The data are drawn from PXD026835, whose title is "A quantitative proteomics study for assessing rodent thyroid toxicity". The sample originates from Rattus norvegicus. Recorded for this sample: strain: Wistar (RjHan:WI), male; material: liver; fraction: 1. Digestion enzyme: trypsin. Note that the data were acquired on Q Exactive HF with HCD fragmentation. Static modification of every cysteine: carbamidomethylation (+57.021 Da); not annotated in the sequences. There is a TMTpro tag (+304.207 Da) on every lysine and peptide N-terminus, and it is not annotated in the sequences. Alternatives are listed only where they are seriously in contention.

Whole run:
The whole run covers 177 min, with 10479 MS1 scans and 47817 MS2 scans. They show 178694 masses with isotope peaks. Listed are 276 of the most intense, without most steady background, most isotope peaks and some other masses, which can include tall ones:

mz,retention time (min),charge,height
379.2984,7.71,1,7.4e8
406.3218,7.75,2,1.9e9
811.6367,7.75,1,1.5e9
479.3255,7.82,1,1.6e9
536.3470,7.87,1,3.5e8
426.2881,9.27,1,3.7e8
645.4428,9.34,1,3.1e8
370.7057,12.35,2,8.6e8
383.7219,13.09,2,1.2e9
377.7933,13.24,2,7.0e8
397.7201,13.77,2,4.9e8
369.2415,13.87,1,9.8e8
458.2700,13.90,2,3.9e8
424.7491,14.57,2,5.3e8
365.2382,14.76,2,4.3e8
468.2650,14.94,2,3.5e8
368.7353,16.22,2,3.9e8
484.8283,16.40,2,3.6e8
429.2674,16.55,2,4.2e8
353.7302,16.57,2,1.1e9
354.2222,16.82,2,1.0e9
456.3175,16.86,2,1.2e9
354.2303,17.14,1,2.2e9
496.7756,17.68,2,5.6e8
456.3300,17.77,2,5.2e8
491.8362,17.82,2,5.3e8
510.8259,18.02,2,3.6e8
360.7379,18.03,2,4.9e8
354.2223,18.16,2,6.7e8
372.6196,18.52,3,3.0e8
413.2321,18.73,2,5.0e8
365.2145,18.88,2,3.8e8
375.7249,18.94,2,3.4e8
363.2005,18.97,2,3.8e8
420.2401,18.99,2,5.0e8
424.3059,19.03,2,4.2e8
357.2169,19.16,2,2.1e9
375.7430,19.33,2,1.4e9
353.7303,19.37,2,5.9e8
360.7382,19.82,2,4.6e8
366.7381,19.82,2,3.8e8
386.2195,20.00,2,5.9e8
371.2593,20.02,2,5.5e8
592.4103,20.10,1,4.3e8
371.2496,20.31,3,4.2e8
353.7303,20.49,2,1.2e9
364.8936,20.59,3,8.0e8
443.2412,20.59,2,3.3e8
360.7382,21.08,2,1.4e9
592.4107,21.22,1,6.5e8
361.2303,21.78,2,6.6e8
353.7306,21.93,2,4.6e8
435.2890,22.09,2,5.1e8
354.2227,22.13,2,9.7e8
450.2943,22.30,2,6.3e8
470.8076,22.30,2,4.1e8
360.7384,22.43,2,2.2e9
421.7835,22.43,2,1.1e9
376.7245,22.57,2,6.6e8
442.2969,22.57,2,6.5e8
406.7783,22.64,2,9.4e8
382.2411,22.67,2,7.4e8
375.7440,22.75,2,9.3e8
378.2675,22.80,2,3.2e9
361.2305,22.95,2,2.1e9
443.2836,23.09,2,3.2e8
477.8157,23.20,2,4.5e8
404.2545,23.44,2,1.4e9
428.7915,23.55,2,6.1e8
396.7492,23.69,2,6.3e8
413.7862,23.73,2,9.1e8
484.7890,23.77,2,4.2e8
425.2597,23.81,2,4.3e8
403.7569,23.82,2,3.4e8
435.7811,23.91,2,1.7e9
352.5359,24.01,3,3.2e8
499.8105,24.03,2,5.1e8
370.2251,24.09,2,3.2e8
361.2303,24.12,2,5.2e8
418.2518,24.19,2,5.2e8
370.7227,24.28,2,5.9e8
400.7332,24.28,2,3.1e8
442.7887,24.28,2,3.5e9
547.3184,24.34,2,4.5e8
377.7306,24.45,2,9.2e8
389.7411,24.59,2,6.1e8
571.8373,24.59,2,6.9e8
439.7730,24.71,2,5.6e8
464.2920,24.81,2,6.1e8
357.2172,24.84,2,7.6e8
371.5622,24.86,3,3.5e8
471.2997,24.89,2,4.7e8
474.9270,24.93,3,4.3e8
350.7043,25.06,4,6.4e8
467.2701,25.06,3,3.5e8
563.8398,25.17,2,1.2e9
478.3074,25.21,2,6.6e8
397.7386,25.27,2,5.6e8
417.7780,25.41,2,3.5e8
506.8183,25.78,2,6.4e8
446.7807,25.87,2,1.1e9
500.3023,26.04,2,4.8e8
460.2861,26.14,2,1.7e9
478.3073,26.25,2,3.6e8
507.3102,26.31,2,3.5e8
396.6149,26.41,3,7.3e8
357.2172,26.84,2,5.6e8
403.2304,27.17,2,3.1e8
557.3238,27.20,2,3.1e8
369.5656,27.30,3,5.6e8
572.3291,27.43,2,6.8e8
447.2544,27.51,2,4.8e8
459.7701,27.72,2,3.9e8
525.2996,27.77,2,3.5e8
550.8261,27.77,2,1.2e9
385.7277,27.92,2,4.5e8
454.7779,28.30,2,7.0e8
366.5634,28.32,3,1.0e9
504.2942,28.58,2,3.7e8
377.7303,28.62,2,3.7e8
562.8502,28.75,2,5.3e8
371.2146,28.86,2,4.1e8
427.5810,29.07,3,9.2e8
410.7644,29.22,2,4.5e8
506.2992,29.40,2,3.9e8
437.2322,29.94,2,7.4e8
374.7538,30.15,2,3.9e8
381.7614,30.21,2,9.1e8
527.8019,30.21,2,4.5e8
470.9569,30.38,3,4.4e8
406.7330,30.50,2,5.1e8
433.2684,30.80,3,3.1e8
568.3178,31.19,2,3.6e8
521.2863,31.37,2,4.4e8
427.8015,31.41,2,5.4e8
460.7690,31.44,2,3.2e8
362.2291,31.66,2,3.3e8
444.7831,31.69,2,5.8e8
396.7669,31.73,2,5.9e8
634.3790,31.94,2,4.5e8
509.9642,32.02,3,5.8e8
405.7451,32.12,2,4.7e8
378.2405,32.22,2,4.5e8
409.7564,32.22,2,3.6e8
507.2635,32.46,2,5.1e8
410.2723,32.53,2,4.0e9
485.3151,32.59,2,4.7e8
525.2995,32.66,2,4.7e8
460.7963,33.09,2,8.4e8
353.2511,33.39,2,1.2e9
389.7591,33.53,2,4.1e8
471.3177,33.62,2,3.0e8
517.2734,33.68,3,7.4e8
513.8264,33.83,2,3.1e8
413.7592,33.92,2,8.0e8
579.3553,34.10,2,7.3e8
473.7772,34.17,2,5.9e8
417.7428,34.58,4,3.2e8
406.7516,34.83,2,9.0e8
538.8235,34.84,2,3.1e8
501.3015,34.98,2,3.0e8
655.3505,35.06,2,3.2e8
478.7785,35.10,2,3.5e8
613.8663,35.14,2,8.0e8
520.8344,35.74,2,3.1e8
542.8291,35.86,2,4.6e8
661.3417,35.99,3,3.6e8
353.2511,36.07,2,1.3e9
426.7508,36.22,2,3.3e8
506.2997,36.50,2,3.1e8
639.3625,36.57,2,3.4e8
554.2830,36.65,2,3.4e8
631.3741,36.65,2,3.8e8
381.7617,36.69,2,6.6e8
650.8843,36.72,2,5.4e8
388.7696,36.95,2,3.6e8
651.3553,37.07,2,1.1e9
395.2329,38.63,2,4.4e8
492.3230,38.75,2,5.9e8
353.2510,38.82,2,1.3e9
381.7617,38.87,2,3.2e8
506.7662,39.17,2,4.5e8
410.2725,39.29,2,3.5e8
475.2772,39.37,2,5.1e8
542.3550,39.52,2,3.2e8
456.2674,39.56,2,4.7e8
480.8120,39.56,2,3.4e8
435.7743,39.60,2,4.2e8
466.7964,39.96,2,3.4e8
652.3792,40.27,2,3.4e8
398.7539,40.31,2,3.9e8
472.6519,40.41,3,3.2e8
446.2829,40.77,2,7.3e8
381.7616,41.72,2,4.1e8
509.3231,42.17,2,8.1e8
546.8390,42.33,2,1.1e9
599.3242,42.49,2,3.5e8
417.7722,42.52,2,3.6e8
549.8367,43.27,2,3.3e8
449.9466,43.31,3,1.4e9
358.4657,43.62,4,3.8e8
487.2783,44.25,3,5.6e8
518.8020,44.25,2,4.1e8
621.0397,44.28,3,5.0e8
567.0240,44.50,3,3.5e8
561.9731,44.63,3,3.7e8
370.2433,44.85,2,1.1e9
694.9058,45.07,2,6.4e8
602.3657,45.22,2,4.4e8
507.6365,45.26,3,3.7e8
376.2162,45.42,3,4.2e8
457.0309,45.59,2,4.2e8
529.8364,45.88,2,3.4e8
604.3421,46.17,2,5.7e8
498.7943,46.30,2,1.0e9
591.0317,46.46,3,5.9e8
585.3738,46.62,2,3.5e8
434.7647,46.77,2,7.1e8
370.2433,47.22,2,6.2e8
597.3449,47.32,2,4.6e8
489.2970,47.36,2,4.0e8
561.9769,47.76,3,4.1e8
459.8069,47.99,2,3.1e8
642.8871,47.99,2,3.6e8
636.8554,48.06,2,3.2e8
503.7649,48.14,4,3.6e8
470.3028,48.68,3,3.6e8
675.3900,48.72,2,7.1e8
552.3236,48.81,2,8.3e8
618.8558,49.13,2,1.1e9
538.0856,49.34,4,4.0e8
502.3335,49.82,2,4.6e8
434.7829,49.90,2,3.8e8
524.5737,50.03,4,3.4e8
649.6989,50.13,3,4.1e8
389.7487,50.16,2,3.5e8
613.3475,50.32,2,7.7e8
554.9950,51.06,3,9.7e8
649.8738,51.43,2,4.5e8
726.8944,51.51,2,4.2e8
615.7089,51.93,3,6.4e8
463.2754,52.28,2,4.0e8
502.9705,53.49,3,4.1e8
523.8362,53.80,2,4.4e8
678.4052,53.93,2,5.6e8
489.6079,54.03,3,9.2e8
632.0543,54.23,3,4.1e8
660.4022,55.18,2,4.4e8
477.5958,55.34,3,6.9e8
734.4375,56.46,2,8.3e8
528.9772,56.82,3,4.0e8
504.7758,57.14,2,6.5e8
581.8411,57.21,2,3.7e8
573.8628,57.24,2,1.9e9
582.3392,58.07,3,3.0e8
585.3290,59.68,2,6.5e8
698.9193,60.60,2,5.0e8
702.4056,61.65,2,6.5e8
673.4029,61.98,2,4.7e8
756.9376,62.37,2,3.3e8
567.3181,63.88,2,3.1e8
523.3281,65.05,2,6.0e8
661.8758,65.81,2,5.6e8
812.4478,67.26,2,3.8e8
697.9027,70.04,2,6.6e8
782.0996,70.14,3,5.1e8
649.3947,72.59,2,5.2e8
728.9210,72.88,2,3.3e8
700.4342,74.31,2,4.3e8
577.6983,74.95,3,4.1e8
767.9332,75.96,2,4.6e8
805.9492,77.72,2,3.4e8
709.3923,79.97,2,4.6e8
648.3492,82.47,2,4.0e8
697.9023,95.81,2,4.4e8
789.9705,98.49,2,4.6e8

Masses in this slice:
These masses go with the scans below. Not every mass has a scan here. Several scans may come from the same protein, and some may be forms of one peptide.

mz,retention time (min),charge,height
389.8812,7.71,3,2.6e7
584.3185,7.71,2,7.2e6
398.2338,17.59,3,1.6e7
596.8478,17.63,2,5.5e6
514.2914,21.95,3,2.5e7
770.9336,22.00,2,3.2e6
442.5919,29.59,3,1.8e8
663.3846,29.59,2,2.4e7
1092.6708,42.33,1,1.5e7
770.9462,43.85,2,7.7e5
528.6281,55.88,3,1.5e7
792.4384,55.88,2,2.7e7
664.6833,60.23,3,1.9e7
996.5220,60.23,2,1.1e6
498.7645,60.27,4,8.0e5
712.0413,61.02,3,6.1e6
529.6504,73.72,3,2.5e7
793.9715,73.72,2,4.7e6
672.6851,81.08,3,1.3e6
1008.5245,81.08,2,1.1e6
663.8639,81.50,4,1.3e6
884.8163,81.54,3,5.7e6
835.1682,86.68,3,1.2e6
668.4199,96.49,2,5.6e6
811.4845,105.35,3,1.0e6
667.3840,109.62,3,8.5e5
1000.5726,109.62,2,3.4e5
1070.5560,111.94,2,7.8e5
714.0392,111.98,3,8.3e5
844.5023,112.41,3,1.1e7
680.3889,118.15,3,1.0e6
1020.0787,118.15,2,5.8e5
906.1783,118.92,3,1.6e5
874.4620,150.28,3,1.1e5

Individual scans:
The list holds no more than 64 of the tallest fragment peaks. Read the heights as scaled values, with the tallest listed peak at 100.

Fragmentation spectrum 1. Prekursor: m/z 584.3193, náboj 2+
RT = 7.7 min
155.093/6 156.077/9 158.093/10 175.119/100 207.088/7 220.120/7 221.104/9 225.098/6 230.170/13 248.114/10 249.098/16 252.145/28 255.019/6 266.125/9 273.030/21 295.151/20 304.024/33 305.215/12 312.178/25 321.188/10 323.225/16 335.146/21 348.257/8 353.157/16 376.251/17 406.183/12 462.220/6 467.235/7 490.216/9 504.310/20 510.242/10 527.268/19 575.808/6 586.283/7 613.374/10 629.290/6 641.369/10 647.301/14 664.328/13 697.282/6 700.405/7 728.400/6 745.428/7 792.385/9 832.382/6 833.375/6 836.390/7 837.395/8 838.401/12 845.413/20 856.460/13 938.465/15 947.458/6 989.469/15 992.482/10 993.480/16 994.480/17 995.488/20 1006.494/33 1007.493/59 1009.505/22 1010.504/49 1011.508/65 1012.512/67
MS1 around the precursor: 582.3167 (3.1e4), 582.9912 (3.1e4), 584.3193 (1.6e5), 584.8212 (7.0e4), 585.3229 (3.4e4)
Ions assigned:
175.119,y1+
312.178,y2+
335.146,internal QHS-H2O
295.151,y2-NH3+
504.310,b2+
527.268,y4+
376.251,b1+
353.157,internal QHS
647.301,y5-NH3+
664.328,y5+
856.460,b5+
305.215,intact tag
641.369,b3+
510.242,y4-NH3+
613.374,a3+
158.093,y1-NH3+
490.216,internal HSQH
792.385,y6+
348.257,a1+
700.405,a4+
575.808,precursor-NH3++
728.400,b4+
Interpretation: AQHSQHR
Estimated probability: 99%

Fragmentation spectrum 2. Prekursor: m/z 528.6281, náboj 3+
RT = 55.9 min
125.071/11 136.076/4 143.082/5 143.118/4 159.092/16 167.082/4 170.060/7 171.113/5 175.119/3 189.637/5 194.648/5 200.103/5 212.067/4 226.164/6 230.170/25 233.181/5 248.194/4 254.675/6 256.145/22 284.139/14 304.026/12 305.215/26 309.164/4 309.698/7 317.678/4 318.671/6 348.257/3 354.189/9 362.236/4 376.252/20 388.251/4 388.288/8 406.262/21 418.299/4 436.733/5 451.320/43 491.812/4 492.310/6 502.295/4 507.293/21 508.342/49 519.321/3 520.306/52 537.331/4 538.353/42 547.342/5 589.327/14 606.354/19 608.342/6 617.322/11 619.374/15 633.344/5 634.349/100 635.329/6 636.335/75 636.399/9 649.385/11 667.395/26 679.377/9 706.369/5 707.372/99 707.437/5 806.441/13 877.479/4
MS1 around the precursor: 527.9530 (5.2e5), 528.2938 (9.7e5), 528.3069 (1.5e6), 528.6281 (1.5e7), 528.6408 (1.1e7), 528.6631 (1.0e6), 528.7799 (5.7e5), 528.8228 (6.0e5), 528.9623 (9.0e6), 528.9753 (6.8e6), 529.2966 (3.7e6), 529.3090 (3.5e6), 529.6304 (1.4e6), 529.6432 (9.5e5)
Ions assigned:
634.349,b3+
520.306,b2+
451.320,y1+
538.353,y2+
305.215,intact tag
667.395,y3+
406.262,b1+
606.354,a3+
159.092,immonium W
649.385,y3-H2O+
617.322,b3-NH3+
226.164,y1++
492.310,a2+
502.295,b2-H2O+
Interpretation: TNNPWESK
Estimated probability: 99%

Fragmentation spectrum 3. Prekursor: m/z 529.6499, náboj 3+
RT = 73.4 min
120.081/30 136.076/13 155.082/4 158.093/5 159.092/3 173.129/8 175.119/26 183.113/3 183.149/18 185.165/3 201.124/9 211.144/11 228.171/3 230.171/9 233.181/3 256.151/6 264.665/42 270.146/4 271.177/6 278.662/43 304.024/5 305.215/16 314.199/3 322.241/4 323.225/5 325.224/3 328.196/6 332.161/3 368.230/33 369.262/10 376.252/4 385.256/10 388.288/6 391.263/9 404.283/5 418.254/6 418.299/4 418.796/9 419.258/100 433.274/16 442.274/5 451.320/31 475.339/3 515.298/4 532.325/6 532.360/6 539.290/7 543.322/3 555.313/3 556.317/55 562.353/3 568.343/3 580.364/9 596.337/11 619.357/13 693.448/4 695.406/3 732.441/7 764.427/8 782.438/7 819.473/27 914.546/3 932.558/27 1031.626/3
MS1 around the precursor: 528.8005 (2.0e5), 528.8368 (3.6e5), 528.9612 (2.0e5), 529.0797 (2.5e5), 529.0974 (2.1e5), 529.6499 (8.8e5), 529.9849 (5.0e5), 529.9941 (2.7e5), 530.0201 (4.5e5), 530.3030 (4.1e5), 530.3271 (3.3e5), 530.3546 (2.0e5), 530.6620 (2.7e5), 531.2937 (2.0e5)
Ions assigned:
419.258,b1+
556.317,b2+
278.662,b2++
368.230,y3-NH3+
120.081,immonium F
819.473,y7+
932.558,y8+
175.119,y1+
183.149,internal PI-CO
305.215,intact tag
619.357,y5+
211.144,internal PI
385.256,y3+
201.124,internal LS
391.263,a1+
173.129,internal LS-CO
732.441,y6+
539.290,b2-NH3+
271.177,y2-NH3+
328.196,b3++
532.325,y4+
158.093,y1-NH3+
515.298,y4-NH3+
270.146,b2-NH3++
914.546,y8-H2O+
1031.626,y9+
332.161,internal SFP
183.113,internal LS-H2O
Interpretation: NHVLSLSFPIR
Estimated probability: 99%

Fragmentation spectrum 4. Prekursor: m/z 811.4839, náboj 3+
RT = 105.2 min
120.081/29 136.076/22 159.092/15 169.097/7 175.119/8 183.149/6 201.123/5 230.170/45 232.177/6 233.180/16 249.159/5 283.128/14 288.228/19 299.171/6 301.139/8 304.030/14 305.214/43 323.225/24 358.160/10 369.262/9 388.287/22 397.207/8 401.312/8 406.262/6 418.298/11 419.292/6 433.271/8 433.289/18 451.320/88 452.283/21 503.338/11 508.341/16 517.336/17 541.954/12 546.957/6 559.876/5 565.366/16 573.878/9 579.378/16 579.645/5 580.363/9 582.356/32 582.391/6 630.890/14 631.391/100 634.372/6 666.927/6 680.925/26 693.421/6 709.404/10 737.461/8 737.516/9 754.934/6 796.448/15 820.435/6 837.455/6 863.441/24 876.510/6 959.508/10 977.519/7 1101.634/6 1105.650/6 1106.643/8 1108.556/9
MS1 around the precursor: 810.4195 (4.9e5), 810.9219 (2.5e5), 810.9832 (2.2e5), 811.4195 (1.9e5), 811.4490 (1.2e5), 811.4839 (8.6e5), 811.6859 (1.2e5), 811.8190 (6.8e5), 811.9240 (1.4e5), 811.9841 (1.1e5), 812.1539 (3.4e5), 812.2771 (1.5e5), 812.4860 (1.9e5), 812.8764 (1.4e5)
Ions assigned:
631.391,b6++
451.320,y1+
305.214,intact tag
582.356,y2+
680.925,b7++
136.076,immonium Y
433.289,b2++
517.336,b4++
565.366,b5-NH3++
796.448,y4+
369.262,b1++
573.878,b5++
737.516,b1+
737.461,b8++
397.207,internal PALD
169.097,internal PA
876.510,b10++
Interpretation: KQPALDVLYDVMK
Estimated probability: 99%

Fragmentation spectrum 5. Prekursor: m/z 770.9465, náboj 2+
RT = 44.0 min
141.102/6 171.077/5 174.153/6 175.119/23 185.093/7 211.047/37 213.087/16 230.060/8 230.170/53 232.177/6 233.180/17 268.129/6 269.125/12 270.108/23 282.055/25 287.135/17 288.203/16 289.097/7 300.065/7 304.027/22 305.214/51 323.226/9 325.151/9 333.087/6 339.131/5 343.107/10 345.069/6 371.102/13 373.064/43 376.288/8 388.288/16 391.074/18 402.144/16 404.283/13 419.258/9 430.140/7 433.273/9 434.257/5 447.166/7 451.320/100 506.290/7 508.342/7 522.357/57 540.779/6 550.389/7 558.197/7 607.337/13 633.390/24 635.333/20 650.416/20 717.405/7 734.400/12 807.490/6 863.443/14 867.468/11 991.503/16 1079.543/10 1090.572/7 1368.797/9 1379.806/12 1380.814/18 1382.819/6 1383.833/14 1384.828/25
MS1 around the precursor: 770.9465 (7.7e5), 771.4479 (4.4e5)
Ions assigned:
451.320,y1+
305.214,intact tag
635.333,b3+
991.503,b6+
863.443,b5+
607.337,a3+
734.400,b4+
419.258,b1+
1090.572,b7+
506.290,b2+
550.389,y2+
807.490,y4+
Interpretation: NSEVEQVK
Estimated probability: 99%

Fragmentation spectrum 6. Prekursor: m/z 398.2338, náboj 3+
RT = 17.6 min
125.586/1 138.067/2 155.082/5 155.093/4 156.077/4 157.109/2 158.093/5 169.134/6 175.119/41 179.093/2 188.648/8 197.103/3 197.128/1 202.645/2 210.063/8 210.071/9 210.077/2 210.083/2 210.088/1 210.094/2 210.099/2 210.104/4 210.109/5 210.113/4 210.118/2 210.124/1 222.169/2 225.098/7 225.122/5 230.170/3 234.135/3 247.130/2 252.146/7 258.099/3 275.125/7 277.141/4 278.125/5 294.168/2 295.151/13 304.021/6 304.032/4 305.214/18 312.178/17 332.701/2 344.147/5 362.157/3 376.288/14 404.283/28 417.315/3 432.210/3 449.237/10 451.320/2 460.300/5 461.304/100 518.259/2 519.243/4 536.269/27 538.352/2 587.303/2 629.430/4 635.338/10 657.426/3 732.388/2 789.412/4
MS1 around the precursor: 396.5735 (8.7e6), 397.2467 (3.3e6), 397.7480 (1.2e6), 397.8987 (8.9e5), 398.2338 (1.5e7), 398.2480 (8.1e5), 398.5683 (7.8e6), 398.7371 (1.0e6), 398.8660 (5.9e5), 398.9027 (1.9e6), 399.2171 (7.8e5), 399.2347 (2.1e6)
Ions assigned:
461.304,b2+
175.119,y1+
404.283,b1+
536.269,y4+
305.214,intact tag
312.178,y2+
376.288,a1+
295.151,y2-NH3+
449.237,y3+
635.338,y5+
225.098,internal SH
275.125,internal HH
169.134,internal PV-CO
344.147,internal SHH-H2O
155.082,internal GP
158.093,y1-NH3+
225.122,y3++
519.243,y4-NH3+
789.412,y7+
629.430,a4+
432.210,y3-NH3+
362.157,internal SHH
657.426,b4+
197.103,internal SH-CO
294.168,y2-H2O+
518.259,y4-H2O+
732.388,y6+
157.109,y1-H2O+
247.130,internal HH-CO
197.128,internal PV
Interpretation: VGPVSHHR
Estimated probability: 99%

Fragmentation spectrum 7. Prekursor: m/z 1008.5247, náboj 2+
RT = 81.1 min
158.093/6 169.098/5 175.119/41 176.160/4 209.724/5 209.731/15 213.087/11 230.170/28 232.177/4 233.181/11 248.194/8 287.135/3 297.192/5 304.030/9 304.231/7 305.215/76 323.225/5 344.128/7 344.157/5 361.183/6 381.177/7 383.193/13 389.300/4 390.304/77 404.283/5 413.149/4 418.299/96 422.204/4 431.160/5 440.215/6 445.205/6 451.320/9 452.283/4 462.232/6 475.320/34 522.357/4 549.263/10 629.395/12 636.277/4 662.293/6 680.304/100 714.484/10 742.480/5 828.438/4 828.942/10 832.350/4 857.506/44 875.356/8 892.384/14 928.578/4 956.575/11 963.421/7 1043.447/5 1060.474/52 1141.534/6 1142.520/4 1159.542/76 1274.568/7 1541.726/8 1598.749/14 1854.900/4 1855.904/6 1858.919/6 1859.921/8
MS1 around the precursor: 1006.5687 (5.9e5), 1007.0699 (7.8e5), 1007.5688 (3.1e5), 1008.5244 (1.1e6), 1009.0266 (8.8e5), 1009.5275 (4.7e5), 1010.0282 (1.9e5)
Ions assigned:
680.304,y6+
418.299,b1+
390.304,a1+
1159.542,y11+
305.215,intact tag
1060.474,y10+
857.506,b6+
175.119,y1+
475.320,b2+
1598.749,y16+
892.384,y8+
383.193,internal PGID
629.395,b4+
213.087,internal PD
956.575,b7+
549.263,y5+
714.484,a5+
1541.726,y15+
875.356,y8-NH3+
1274.568,y12+
963.421,y9+
381.177,internal PAPD
344.128,internal PDM
158.093,y1-NH3+
662.293,y6-H2O+
1141.534,y11-H2O+
462.232,y4+
361.183,y3+
445.205,y4-NH3+
169.098,internal PA
742.480,b5+
1043.447,y10-NH3+
344.157,y3-NH3+
431.160,internal PDMS
1142.520,y11-NH3+
928.578,a7+
287.135,y2-NH3+
Interpretation: IGPGIDVPAPDMSTGER
Estimated probability: 99%

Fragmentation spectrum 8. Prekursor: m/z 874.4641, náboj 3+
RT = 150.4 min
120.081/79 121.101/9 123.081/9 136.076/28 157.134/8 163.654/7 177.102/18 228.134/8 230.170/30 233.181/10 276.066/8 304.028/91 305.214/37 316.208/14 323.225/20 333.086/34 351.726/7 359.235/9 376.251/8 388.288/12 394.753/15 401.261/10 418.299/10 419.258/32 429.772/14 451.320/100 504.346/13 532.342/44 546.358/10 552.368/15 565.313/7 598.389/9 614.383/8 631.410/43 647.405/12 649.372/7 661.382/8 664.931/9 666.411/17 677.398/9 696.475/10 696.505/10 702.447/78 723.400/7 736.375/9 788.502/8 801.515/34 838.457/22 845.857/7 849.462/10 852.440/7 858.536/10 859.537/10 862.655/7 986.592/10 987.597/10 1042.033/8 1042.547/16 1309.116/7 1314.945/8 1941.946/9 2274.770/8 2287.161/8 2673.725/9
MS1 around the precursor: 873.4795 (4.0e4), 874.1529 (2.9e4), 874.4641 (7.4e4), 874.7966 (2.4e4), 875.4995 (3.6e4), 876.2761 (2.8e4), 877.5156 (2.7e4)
Ions assigned: none made
Interpretation: no peptide assigned
Some peaks fit a peptide that may have been co-isolated: NIVAVGAGFCDGLGFGDNTK/3 at m/z 874.13, with y1+ 451.320, b2+ 532.342, y2+ 552.368, b3+ 631.410, y3+ 666.411, b4+ 702.447, b5+ 801.515, y5+ 838.457, b6+ 858.536, b8+ 986.592, y7+ 1042.547

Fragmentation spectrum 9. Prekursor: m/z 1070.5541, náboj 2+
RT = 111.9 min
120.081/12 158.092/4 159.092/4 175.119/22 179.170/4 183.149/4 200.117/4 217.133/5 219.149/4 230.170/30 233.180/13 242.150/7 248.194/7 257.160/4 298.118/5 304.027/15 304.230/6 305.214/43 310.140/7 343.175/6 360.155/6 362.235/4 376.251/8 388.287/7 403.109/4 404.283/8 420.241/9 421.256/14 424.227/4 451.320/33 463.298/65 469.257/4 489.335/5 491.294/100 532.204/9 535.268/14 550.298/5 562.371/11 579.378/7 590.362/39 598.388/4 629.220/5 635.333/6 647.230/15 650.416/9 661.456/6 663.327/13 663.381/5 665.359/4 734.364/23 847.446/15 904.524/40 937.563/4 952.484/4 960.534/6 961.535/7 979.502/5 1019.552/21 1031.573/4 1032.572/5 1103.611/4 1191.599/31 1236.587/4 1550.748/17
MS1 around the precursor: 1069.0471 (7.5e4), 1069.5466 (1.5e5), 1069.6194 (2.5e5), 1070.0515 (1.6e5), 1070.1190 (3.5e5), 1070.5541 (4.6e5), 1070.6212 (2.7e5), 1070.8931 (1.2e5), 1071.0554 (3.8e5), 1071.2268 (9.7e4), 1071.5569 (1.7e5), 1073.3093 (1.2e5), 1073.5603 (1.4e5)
Ions assigned:
491.294,b1+
463.298,a1+
305.214,intact tag
904.524,y7+
590.362,b2+
1191.599,y10+
175.119,y1+
1019.552,y8+
1550.748,y13+
647.230,internal PFDGDD
421.256,y3+
120.081,immonium F
562.371,a2+
532.204,internal PFDGD
242.150,internal IQ
360.155,internal PFD
550.298,y4+
663.381,y5+
159.092,immonium W
403.109,internal DGDD
1236.587,b8+
158.092,y1-NH3+
257.160,y2-NH3+
Interpretation: WVPFDGDDIQLEFVR
Estimated probability: 99%

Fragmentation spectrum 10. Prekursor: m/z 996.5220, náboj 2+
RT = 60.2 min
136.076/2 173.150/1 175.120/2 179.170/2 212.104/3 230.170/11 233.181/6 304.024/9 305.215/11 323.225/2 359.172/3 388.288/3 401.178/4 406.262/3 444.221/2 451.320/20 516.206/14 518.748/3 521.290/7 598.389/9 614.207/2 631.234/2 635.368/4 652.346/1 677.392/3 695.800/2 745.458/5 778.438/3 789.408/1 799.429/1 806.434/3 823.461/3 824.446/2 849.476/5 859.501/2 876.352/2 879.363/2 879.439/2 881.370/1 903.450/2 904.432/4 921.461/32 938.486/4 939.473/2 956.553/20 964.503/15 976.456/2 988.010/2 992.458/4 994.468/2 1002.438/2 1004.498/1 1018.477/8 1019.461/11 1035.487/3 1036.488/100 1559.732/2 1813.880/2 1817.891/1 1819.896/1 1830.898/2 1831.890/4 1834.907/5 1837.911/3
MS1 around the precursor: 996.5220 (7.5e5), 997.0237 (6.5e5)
Ions assigned:
1036.488,b6+
921.461,b5+
956.553,y5+
451.320,y1+
516.206,internal DRED
1019.461,b6-NH3+
305.215,intact tag
598.389,y2+
1018.477,b6-H2O+
521.290,b2+
745.458,y3+
904.432,b5-NH3+
401.178,internal DRE
677.392,b3+
518.748,b6++
806.434,b4+
778.438,a4+
406.262,b1+
212.104,internal PN
359.172,internal PNF
859.501,y4+
988.010,precursor-NH3++
903.450,b5-H2O+
789.408,b4-NH3+
Interpretation: TDREDDPNFFK
Estimated probability: 99%

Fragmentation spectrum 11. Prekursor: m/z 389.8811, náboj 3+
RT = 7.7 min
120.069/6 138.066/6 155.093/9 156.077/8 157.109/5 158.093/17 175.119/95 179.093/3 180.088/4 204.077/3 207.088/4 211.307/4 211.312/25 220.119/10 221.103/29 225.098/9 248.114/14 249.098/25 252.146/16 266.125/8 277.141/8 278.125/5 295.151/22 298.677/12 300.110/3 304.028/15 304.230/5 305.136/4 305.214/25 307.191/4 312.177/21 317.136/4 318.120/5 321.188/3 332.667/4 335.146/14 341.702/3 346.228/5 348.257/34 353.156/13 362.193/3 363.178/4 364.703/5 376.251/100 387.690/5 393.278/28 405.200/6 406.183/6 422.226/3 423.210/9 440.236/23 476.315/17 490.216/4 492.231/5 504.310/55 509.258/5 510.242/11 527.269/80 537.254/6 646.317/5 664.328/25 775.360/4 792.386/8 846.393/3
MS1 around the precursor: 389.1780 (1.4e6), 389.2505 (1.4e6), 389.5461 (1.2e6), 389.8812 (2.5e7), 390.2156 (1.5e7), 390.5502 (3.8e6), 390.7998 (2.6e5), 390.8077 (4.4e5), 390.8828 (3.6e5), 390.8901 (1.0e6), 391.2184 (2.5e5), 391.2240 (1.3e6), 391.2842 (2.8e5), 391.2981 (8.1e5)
The same neutral mass as scan 1, in a different charge state and at about the same time. Recurring here: that scan's b1+, b2+, y1+, y2+, y4+, y5+ and y6+.
Ions assigned:
376.251,b1+
175.119,y1+
527.269,y4+
504.310,b2+
348.257,a1+
305.214,intact tag
664.328,y5+
440.236,y3+
295.151,y2-NH3+
312.177,y2+
158.093,y1-NH3+
476.315,a2+
335.146,internal QHS-H2O
353.156,internal QHS
510.242,y4-NH3+
225.098,internal HS
423.210,y3-NH3+
792.386,y6+
266.125,internal QH
646.317,y5-H2O+
387.690,y6-H2O++
509.258,y4-H2O+
364.703,b4++
157.109,y1-H2O+
775.360,y6-NH3+
207.088,internal HS-H2O
490.216,internal HSQH
332.667,y5++
321.188,b3++
422.226,y3-H2O+
Interpretation: AQHSQHR
Estimated probability: 99%

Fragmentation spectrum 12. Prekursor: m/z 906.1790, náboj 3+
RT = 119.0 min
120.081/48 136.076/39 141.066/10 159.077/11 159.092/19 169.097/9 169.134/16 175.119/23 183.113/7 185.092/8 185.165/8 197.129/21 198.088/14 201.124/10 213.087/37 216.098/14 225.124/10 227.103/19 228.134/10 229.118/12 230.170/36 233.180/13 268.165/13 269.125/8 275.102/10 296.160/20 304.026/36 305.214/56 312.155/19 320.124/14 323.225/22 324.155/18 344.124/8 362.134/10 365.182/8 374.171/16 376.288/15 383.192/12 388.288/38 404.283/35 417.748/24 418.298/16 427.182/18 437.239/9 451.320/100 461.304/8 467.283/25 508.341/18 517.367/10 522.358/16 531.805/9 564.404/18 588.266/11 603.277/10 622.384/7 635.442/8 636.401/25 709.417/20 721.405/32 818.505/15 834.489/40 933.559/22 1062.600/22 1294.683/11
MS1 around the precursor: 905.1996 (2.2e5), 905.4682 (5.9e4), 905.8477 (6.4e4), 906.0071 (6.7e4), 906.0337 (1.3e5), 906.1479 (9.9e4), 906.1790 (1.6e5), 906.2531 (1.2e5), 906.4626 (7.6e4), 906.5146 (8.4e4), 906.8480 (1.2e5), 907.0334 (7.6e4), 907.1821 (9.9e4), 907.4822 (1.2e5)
Ions assigned:
451.320,y1+
305.214,intact tag
834.489,b5+
136.076,immonium Y
721.405,b4+
933.559,b6+
1062.600,b7+
709.417,y4+
508.341,y2+
1294.683,b9-H2O+
622.384,y3+
Interpretation: TVTDLVEYSIVIEQLSNGK
Estimated probability: 90%

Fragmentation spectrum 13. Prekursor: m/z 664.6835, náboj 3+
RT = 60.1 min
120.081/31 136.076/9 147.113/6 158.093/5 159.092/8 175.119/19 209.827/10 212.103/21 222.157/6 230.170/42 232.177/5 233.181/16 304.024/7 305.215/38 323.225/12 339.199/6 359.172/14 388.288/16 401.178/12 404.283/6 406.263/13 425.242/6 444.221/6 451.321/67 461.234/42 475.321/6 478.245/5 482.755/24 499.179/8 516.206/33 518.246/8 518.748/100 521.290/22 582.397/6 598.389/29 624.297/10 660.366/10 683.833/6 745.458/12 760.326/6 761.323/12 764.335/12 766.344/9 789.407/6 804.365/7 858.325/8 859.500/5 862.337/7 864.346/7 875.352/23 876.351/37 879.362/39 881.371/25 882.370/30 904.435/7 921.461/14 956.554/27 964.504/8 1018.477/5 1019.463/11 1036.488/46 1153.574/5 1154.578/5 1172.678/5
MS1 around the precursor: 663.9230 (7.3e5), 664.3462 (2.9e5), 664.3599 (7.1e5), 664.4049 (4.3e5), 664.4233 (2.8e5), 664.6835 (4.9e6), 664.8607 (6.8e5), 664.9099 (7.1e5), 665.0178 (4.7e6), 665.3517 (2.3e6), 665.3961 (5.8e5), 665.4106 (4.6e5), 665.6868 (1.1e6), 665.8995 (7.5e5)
The same neutral mass as scan 10, at another charge and at about the same time. Recurring here: that scan's b5+, b6+, b6++, y1+, y2+, y3+, y4+ and y5+.
Ions assigned:
518.748,b6++
451.321,y1+
1036.488,b6+
461.234,b5++
305.215,intact tag
516.206,internal DRED
120.081,immonium F
598.389,y2+
956.554,y5+
521.290,b2+
212.103,internal PN
359.172,internal PNF
921.461,b5+
406.263,b1+
745.458,y3+
401.178,internal DRE
1019.463,b6-NH3+
624.297,b8++
660.366,b3-NH3+
904.435,b5-NH3+
789.407,b4-NH3+
339.199,b3++
859.500,y4+
1018.477,b6-H2O+
Interpretation: TDREDDPNFFK
Estimated probability: 99%

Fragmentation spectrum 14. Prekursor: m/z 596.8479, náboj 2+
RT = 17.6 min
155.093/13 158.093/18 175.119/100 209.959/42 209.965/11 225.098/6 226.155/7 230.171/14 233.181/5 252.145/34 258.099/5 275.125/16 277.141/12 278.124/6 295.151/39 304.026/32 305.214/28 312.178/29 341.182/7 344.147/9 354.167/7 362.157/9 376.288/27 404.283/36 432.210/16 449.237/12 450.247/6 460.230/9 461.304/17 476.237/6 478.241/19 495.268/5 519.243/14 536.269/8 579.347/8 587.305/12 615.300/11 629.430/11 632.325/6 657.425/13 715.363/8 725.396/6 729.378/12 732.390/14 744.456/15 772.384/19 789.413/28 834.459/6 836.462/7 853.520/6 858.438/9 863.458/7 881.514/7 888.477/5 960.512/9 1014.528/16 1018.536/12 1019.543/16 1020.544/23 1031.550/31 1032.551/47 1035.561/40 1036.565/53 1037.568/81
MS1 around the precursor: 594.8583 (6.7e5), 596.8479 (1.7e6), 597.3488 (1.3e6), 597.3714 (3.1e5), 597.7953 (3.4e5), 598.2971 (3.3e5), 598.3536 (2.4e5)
Same neutral mass as scan 6, in a different charge state and at about the same time. The peaks in common include scan 6's b2+, b4+, y1+, y2+, y3+, y4+, y6+ and y7+.
Ions assigned:
175.119,y1+
295.151,y2-NH3+
404.283,b1+
312.178,y2+
305.214,intact tag
789.413,y7+
376.288,a1+
772.384,y7-NH3+
158.093,y1-NH3+
461.304,b2+
432.210,y3-NH3+
744.456,b5+
519.243,y4-NH3+
732.390,y6+
657.425,b4+
449.237,y3+
629.430,a4+
362.157,internal SHH
344.147,internal SHH-H2O
536.269,y4+
715.363,y6-NH3+
881.514,b6+
341.182,internal GPVS
853.520,a6+
Interpretation: VGPVSHHR
Estimated probability: 99%

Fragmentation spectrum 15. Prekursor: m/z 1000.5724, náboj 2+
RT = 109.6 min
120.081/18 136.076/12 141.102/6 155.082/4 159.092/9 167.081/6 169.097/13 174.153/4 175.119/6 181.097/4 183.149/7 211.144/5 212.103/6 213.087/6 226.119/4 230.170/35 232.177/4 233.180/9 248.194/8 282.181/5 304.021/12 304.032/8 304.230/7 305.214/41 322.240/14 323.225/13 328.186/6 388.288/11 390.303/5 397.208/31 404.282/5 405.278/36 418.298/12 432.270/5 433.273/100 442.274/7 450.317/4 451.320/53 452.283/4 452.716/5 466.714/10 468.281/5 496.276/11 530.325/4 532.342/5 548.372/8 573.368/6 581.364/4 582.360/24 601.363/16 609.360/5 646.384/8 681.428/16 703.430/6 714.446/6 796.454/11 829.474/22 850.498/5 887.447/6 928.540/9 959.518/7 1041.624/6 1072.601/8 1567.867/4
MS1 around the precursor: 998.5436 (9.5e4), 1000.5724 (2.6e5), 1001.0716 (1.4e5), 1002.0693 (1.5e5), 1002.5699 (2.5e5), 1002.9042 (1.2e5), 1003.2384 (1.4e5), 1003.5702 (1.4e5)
Relative to scan 4, this peptide measures about 432.30 Da lighter. The peaks in common include scan 4's y1+, y2+ and y4+.
Ions assigned:
433.273,b1+
451.320,y1+
305.214,intact tag
405.278,a1+
397.208,internal PALD
582.360,y2+
829.474,b5+
601.363,b3+
681.428,y3+
169.097,internal PA
136.076,immonium Y
496.276,internal PALDV
796.454,y4+
928.540,b6+
1072.601,y6+
959.518,y5+
141.102,internal PA-CO
328.186,internal LDV
1041.624,b7+
714.446,b4+
573.368,a3+
609.360,internal PALDVL
282.181,internal PAL
530.325,b2+
1567.867,y11+
Interpretation: QPALDVLYDVMK
Estimated probability: 99%

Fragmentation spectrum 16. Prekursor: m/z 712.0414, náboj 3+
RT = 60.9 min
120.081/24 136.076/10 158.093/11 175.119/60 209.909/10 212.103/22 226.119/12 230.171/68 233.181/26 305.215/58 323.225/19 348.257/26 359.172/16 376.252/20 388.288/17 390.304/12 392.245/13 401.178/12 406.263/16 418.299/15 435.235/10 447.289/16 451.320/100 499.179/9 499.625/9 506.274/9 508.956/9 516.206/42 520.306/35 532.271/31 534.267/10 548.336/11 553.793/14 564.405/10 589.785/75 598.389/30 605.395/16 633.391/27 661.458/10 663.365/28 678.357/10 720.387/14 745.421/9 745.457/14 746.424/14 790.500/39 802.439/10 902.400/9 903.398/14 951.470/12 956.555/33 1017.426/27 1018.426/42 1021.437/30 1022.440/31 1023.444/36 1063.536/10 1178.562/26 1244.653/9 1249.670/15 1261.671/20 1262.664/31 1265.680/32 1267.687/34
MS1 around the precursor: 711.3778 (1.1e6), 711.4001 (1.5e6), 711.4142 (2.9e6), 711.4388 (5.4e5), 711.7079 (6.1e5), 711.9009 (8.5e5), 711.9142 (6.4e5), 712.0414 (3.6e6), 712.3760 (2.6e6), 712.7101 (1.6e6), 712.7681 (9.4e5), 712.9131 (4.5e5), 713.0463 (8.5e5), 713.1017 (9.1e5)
Relative to scan 10, this peptide measures about 142.07 Da heavier. The peaks in common include scan 10's y1+, y2+, y3+ and y5+. Moved by the same mass, divided by the ion's charge: that scan's b1+ to 548.336 (b3+ here), b2+ to 663.365 (b4+ here), b5+ to 1063.536 (b7+ here), b6+ to 1178.562 (b8+ here), b6++ to 589.785 (b8++ here).
Ions assigned:
451.320,y1+
589.785,b8++
305.215,intact tag
516.206,internal DRED
956.555,y5+
532.271,b7++
598.389,y2+
663.365,b4+
348.257,a1+
1178.562,b8+
120.081,immonium F
376.252,b1+
447.289,b2+
359.172,internal PNF
745.457,y3+
401.178,internal DRE
548.336,b3+
1063.536,b7+
802.439,b5-NH3+
Interpretation: AATDREDDPNFFK
Estimated probability: 99%

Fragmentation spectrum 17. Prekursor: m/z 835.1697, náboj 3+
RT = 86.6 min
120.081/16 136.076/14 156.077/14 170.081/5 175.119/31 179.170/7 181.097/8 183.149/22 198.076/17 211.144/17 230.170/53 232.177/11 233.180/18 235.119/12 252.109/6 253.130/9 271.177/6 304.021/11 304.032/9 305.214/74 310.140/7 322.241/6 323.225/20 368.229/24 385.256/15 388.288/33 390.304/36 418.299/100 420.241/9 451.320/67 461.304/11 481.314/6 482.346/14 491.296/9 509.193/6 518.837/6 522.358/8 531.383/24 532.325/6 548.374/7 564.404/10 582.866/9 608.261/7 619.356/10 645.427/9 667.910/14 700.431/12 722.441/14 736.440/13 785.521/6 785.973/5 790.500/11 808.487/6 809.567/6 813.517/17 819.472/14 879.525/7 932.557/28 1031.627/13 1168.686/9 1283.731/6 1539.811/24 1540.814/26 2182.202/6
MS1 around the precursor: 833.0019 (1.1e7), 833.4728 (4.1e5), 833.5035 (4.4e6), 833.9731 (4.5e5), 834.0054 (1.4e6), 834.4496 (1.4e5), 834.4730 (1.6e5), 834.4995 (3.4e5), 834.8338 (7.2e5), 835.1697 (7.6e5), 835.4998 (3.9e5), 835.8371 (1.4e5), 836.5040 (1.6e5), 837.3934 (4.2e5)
Ions assigned:
418.299,b1+
305.214,intact tag
390.304,a1+
175.119,y1+
932.557,y8+
1540.814,y13+ isotope
368.229,y3-NH3+
531.383,b2+
1539.811,y13+
120.081,immonium F
385.256,y3+
819.472,y7+
482.346,b3++
667.910,b6++
1031.627,y9+
736.440,b7++
619.356,y5+
1168.686,y10+
522.358,b4-NH3++
608.261,internal PCNHV
509.193,internal PCNH
271.177,y2-NH3+
532.325,y4+
785.973,b8++
Interpretation: IIKPCNHVLSLSFPIR isolated at M+1
Estimated probability: 99%

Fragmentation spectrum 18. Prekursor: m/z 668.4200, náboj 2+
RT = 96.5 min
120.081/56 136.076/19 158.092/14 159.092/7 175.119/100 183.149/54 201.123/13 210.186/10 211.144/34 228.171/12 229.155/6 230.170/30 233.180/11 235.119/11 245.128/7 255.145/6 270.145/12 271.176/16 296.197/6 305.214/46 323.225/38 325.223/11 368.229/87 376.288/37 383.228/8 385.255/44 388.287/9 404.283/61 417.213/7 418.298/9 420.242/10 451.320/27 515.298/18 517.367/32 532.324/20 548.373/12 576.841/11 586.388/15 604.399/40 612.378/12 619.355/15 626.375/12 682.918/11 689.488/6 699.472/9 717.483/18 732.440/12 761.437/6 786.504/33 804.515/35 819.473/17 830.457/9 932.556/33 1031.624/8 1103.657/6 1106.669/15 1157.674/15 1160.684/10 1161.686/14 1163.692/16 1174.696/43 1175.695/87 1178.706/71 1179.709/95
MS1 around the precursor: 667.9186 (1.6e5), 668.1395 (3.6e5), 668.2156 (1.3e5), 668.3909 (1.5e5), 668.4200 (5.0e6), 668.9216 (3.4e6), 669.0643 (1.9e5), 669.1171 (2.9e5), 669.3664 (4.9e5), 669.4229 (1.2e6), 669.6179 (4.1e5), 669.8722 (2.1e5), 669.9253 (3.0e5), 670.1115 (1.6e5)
Against scan 3, this peptide measures about 251.10 Da lighter. The peaks in common include that scan's y1+, y3+, y4+, y5+, y6+, y7+ and y8+.
Ions assigned:
175.119,y1+
368.229,y3-NH3+
404.283,b1+
120.081,immonium F
183.149,internal PI-CO
305.214,intact tag
385.255,y3+
604.399,b3+
376.288,a1+
804.515,b5+
211.144,internal PI
932.556,y8+
786.504,b5-H2O+
517.367,b2+
532.324,y4+
717.483,b4+
515.298,y4-NH3+
819.473,y7+
271.176,y2-NH3+
619.355,y5+
586.388,b3-H2O+
158.092,y1-NH3+
201.123,internal LS
732.440,y6+
699.472,b4-H2O+
245.128,internal FP
689.488,a4+
Interpretation: VLSLSFPIR
Estimated probability: 99%

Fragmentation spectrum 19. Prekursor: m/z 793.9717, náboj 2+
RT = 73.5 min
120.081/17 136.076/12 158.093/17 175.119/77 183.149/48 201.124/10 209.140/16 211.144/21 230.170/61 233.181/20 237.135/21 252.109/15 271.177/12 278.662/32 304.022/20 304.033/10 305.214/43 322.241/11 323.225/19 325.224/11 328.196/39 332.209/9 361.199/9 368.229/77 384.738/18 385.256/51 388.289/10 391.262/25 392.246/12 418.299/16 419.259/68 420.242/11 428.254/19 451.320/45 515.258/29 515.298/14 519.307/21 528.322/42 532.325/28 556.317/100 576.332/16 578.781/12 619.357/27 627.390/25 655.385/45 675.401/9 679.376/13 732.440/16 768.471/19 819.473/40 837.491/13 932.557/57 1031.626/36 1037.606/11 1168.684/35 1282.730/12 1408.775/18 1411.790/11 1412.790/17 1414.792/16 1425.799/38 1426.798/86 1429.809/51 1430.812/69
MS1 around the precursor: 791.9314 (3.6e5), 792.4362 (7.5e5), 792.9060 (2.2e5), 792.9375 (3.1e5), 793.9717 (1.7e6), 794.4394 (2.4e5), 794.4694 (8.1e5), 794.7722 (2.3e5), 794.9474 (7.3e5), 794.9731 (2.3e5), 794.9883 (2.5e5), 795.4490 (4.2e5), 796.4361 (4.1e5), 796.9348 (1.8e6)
Same neutral mass as scan 3, at another charge and at about the same time. The peaks in common include scan 3's y1+, y3+, y4+, y5+, y6+, y7+, y8+ and y9+.
Ions assigned:
556.317,b2+
368.229,y3-NH3+
175.119,y1+
419.259,b1+
932.557,y8+
385.256,y3+
183.149,internal PI-CO
655.385,b3+
305.214,intact tag
819.473,y7+
1031.626,y9+
1168.684,y10+
532.325,y4+
619.357,y5+
627.390,a3+
391.262,a1+
519.307,b7-H2O++
237.135,internal HV
211.144,internal PI
428.254,b5++
768.471,b4+
120.081,immonium F
158.093,y1-NH3+
209.140,internal HV-CO
732.440,y6+
576.332,y10-NH3++
515.298,y4-NH3+
837.491,b5-H2O+
271.177,y2-NH3+
1037.606,b7-H2O+
201.124,internal LS
Interpretation: NHVLSLSFPIR
Estimated probability: 99%

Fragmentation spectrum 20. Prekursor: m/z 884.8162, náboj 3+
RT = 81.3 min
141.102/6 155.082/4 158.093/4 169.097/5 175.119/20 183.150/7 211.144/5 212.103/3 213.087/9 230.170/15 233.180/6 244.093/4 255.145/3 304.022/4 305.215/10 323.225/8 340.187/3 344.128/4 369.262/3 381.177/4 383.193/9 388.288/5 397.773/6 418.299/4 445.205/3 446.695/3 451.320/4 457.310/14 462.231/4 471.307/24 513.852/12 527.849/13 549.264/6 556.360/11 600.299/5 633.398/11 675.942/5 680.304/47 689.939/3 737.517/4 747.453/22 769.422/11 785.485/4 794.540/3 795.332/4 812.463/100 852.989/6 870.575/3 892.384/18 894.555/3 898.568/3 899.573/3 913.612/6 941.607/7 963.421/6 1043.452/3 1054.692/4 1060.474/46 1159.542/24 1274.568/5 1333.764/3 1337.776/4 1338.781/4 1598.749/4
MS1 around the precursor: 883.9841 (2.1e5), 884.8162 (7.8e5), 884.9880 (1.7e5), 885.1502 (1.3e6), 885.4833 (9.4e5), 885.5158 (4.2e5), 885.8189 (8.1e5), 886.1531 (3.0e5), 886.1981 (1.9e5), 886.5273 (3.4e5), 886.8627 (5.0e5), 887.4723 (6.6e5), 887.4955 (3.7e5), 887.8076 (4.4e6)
Relative to scan 7, this peptide measures about 636.39 Da heavier. Recurring here: scan 7's y5+, y6+, y8+, y9+, y10+, y11+, y12+ and y16+. Moved by the same mass: scan 7's b1+ to 1054.692 (b4+ here).
Ions assigned:
680.304,y6+
1060.474,y10+
471.307,b3++
1159.542,y11+
747.453,b9++
175.119,y1+
892.384,y8+
527.849,b4++
556.360,b5++
633.398,b7++
305.215,intact tag
383.193,internal PGID
213.087,internal PD
941.607,b3+
549.264,y5+
141.102,internal PA-CO
963.421,y9+
913.612,a3+
397.773,b2++
1274.568,y12+
169.097,internal PA
737.517,b1+
795.332,y7+
155.082,internal GP
1598.749,y16+
381.177,internal PAPD
344.128,internal PDM
1054.692,b4+
462.231,y4+
158.093,y1-NH3+
369.262,b1++
794.540,b2+
445.205,y4-NH3+
212.103,internal GPG
446.695,y8++
1043.452,y10-NH3+
689.939,b8++
Interpretation: KGFIGPGIDVPAPDMSTGER
Estimated probability: 99%

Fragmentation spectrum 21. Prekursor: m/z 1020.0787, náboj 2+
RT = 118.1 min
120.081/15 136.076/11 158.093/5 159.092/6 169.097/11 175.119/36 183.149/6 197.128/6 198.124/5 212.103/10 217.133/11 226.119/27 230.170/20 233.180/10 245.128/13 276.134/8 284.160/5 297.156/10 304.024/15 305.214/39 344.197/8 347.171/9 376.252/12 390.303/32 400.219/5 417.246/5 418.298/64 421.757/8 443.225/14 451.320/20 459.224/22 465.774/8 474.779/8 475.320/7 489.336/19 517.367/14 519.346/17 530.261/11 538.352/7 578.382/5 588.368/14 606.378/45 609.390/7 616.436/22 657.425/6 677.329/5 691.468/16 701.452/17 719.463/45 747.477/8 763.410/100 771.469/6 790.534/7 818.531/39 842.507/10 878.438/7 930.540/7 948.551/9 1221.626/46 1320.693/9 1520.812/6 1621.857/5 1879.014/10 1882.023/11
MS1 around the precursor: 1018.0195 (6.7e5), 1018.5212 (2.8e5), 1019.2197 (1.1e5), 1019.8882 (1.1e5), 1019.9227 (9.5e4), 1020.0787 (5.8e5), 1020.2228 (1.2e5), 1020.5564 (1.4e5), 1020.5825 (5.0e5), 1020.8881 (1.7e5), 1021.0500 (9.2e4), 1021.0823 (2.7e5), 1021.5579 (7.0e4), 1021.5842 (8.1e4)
Ions assigned:
763.410,y6+
418.298,b1+
1221.626,y10+
719.463,b4+
606.378,b3+
818.531,b5+
305.214,intact tag
175.119,y1+
390.303,a1+
459.224,internal PFVD
519.346,b2+
701.452,b4-H2O+
691.468,a4+
120.081,immonium F
588.368,b3-H2O+
245.128,internal PF
530.261,internal PFVDA
217.133,internal PF-CO
1320.693,y11+
347.171,internal AFQ
276.134,internal FQ
344.197,internal VPF
790.534,a5+
878.438,y7+
1520.812,y13+
197.128,internal VP
677.329,internal PFVDAF
158.093,y1-NH3+
417.246,y3+
1621.857,y14+
400.219,y3-NH3+
578.382,a3+
Interpretation: LTSLVPFVDAFQLER
Estimated probability: 99%

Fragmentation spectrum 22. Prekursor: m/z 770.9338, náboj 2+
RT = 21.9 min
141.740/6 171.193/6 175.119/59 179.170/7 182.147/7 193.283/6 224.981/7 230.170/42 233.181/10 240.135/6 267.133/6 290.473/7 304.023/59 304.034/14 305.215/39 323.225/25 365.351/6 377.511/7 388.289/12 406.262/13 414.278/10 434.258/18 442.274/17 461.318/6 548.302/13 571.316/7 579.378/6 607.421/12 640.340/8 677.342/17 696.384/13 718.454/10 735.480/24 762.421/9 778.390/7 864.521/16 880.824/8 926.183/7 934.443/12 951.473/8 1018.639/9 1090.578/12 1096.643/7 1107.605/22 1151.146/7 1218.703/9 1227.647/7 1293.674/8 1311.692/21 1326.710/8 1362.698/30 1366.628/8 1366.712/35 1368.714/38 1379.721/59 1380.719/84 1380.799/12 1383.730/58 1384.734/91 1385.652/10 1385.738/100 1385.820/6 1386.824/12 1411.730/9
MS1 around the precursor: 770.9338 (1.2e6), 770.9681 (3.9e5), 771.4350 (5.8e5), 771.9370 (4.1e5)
Ions assigned:
175.119,y1+
305.215,intact tag
735.480,y3+
1107.605,y6+
434.258,b1+
677.342,b3+
864.521,y4+
548.302,b2+
406.262,a1+
934.443,b5+
607.421,y2+
1090.578,y6-NH3+
718.454,y3-NH3+
762.421,precursor-NH3++
Interpretation: ENEEQKR
Estimated probability: 99%

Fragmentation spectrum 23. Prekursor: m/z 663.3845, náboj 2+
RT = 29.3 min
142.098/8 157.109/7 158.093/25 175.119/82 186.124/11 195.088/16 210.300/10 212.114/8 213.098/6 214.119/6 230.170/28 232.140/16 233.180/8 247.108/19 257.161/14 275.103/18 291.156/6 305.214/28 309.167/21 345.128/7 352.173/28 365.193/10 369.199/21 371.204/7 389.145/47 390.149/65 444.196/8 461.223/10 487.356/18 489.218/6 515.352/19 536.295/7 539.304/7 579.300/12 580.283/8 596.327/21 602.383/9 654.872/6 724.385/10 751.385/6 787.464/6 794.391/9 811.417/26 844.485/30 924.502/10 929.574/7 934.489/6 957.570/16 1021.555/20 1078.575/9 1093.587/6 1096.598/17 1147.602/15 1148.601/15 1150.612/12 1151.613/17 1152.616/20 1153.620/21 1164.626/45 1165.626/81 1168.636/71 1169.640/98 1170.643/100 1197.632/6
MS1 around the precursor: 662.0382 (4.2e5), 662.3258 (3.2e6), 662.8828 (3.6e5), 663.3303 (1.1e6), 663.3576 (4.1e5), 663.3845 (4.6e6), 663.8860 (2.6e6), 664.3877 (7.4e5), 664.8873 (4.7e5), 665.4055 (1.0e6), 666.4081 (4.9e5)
Ions assigned:
175.119,y1+
844.485,b6+
305.214,intact tag
352.173,y3-NH3+
811.417,y8+
158.093,y1-NH3+
369.199,y3+
596.327,y6+
515.352,b2+
487.356,a2+
957.570,b7+
232.140,y2+
579.300,y6-NH3+
724.385,y7+
924.502,y9+
365.193,internal GGIH
794.391,y8-NH3+
602.383,b3+
929.574,a7+
157.109,y1-H2O+
539.304,y5+
654.872,precursor-NH3++
787.464,b5+
Interpretation: PISQGGIHGR
Estimated probability: 99%

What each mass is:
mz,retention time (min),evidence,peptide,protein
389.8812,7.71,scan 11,AQHSQHR,Glud1
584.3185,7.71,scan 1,AQHSQHR,Glud1
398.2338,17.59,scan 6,VGPVSHHR,Ddost
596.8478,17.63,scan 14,VGPVSHHR,Ddost
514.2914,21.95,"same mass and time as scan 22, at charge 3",ENEEQKR,Glud1
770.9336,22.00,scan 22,ENEEQKR,Glud1
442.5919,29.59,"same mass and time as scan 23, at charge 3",PISQGGIHGR,Glud1
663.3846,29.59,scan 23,PISQGGIHGR,Glud1
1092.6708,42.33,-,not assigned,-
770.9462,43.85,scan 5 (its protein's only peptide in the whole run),NSEVEQVK,Pisd (rests on one peptide)
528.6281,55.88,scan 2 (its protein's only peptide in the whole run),TNNPWESK,Mt-atp8 (rests on one peptide)
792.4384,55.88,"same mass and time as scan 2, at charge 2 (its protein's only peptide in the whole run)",TNNPWESK,Mt-atp8 (rests on one peptide)
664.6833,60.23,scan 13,TDREDDPNFFK,Glud1
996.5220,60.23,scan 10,TDREDDPNFFK,Glud1
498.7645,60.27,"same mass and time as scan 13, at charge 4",TDREDDPNFFK,Glud1
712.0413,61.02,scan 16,AATDREDDPNFFK,Glud1
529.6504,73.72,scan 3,NHVLSLSFPIR,Glud1
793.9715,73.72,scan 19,NHVLSLSFPIR,Glud1
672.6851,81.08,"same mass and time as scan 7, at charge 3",IGPGIDVPAPDMSTGER,Glud1
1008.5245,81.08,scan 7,IGPGIDVPAPDMSTGER,Glud1
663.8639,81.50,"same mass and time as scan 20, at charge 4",KGFIGPGIDVPAPDMSTGER,Glud1
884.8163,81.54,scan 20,KGFIGPGIDVPAPDMSTGER,Glud1
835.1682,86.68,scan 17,IIKPCNHVLSLSFPIR isolated at M+1,Glud1
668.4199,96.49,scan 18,VLSLSFPIR,Glud1
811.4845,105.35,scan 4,KQPALDVLYDVMK,Eif3a
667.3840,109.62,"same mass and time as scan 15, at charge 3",QPALDVLYDVMK,Eif3a
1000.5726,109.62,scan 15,QPALDVLYDVMK,Eif3a
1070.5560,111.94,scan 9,WVPFDGDDIQLEFVR,Ddost
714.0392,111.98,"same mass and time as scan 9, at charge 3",WVPFDGDDIQLEFVR,Ddost
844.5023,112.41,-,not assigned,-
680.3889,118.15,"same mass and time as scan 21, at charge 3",LTSLVPFVDAFQLER,Eif3a
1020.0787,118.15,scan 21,LTSLVPFVDAFQLER,Eif3a
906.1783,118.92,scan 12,TVTDLVEYSIVIEQLSNGK,Ddost
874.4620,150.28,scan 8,not assigned,-

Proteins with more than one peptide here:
- Scans 1, 3, 7, 10, 11, 13, 16, 17, 18, 19, 20, 22 and 23: 10 peptides of Glutamate dehydrogenase 1, mitochondrial (Glud1, P10860). These scans cover residues 56-68, 93-99, 108-123, 137-143, 212-231 and 259-268 of its 558 residues.
- Scans 4, 15 and 21: 3 peptides of Eukaryotic translation initiation factor 3 subunit A (Eif3a, Q1JU68). These scans cover residues 24-36 and 455-469 of its 1354 residues.
- Scans 6, 9, 12 and 14: 3 peptides of Dolichyl-diphosphooligosaccharide--protein glycosyltransferase 48 kDa subunit (Ddost, Q641Y0). These scans cover residues 293-300 and 311-344 of its 441 residues.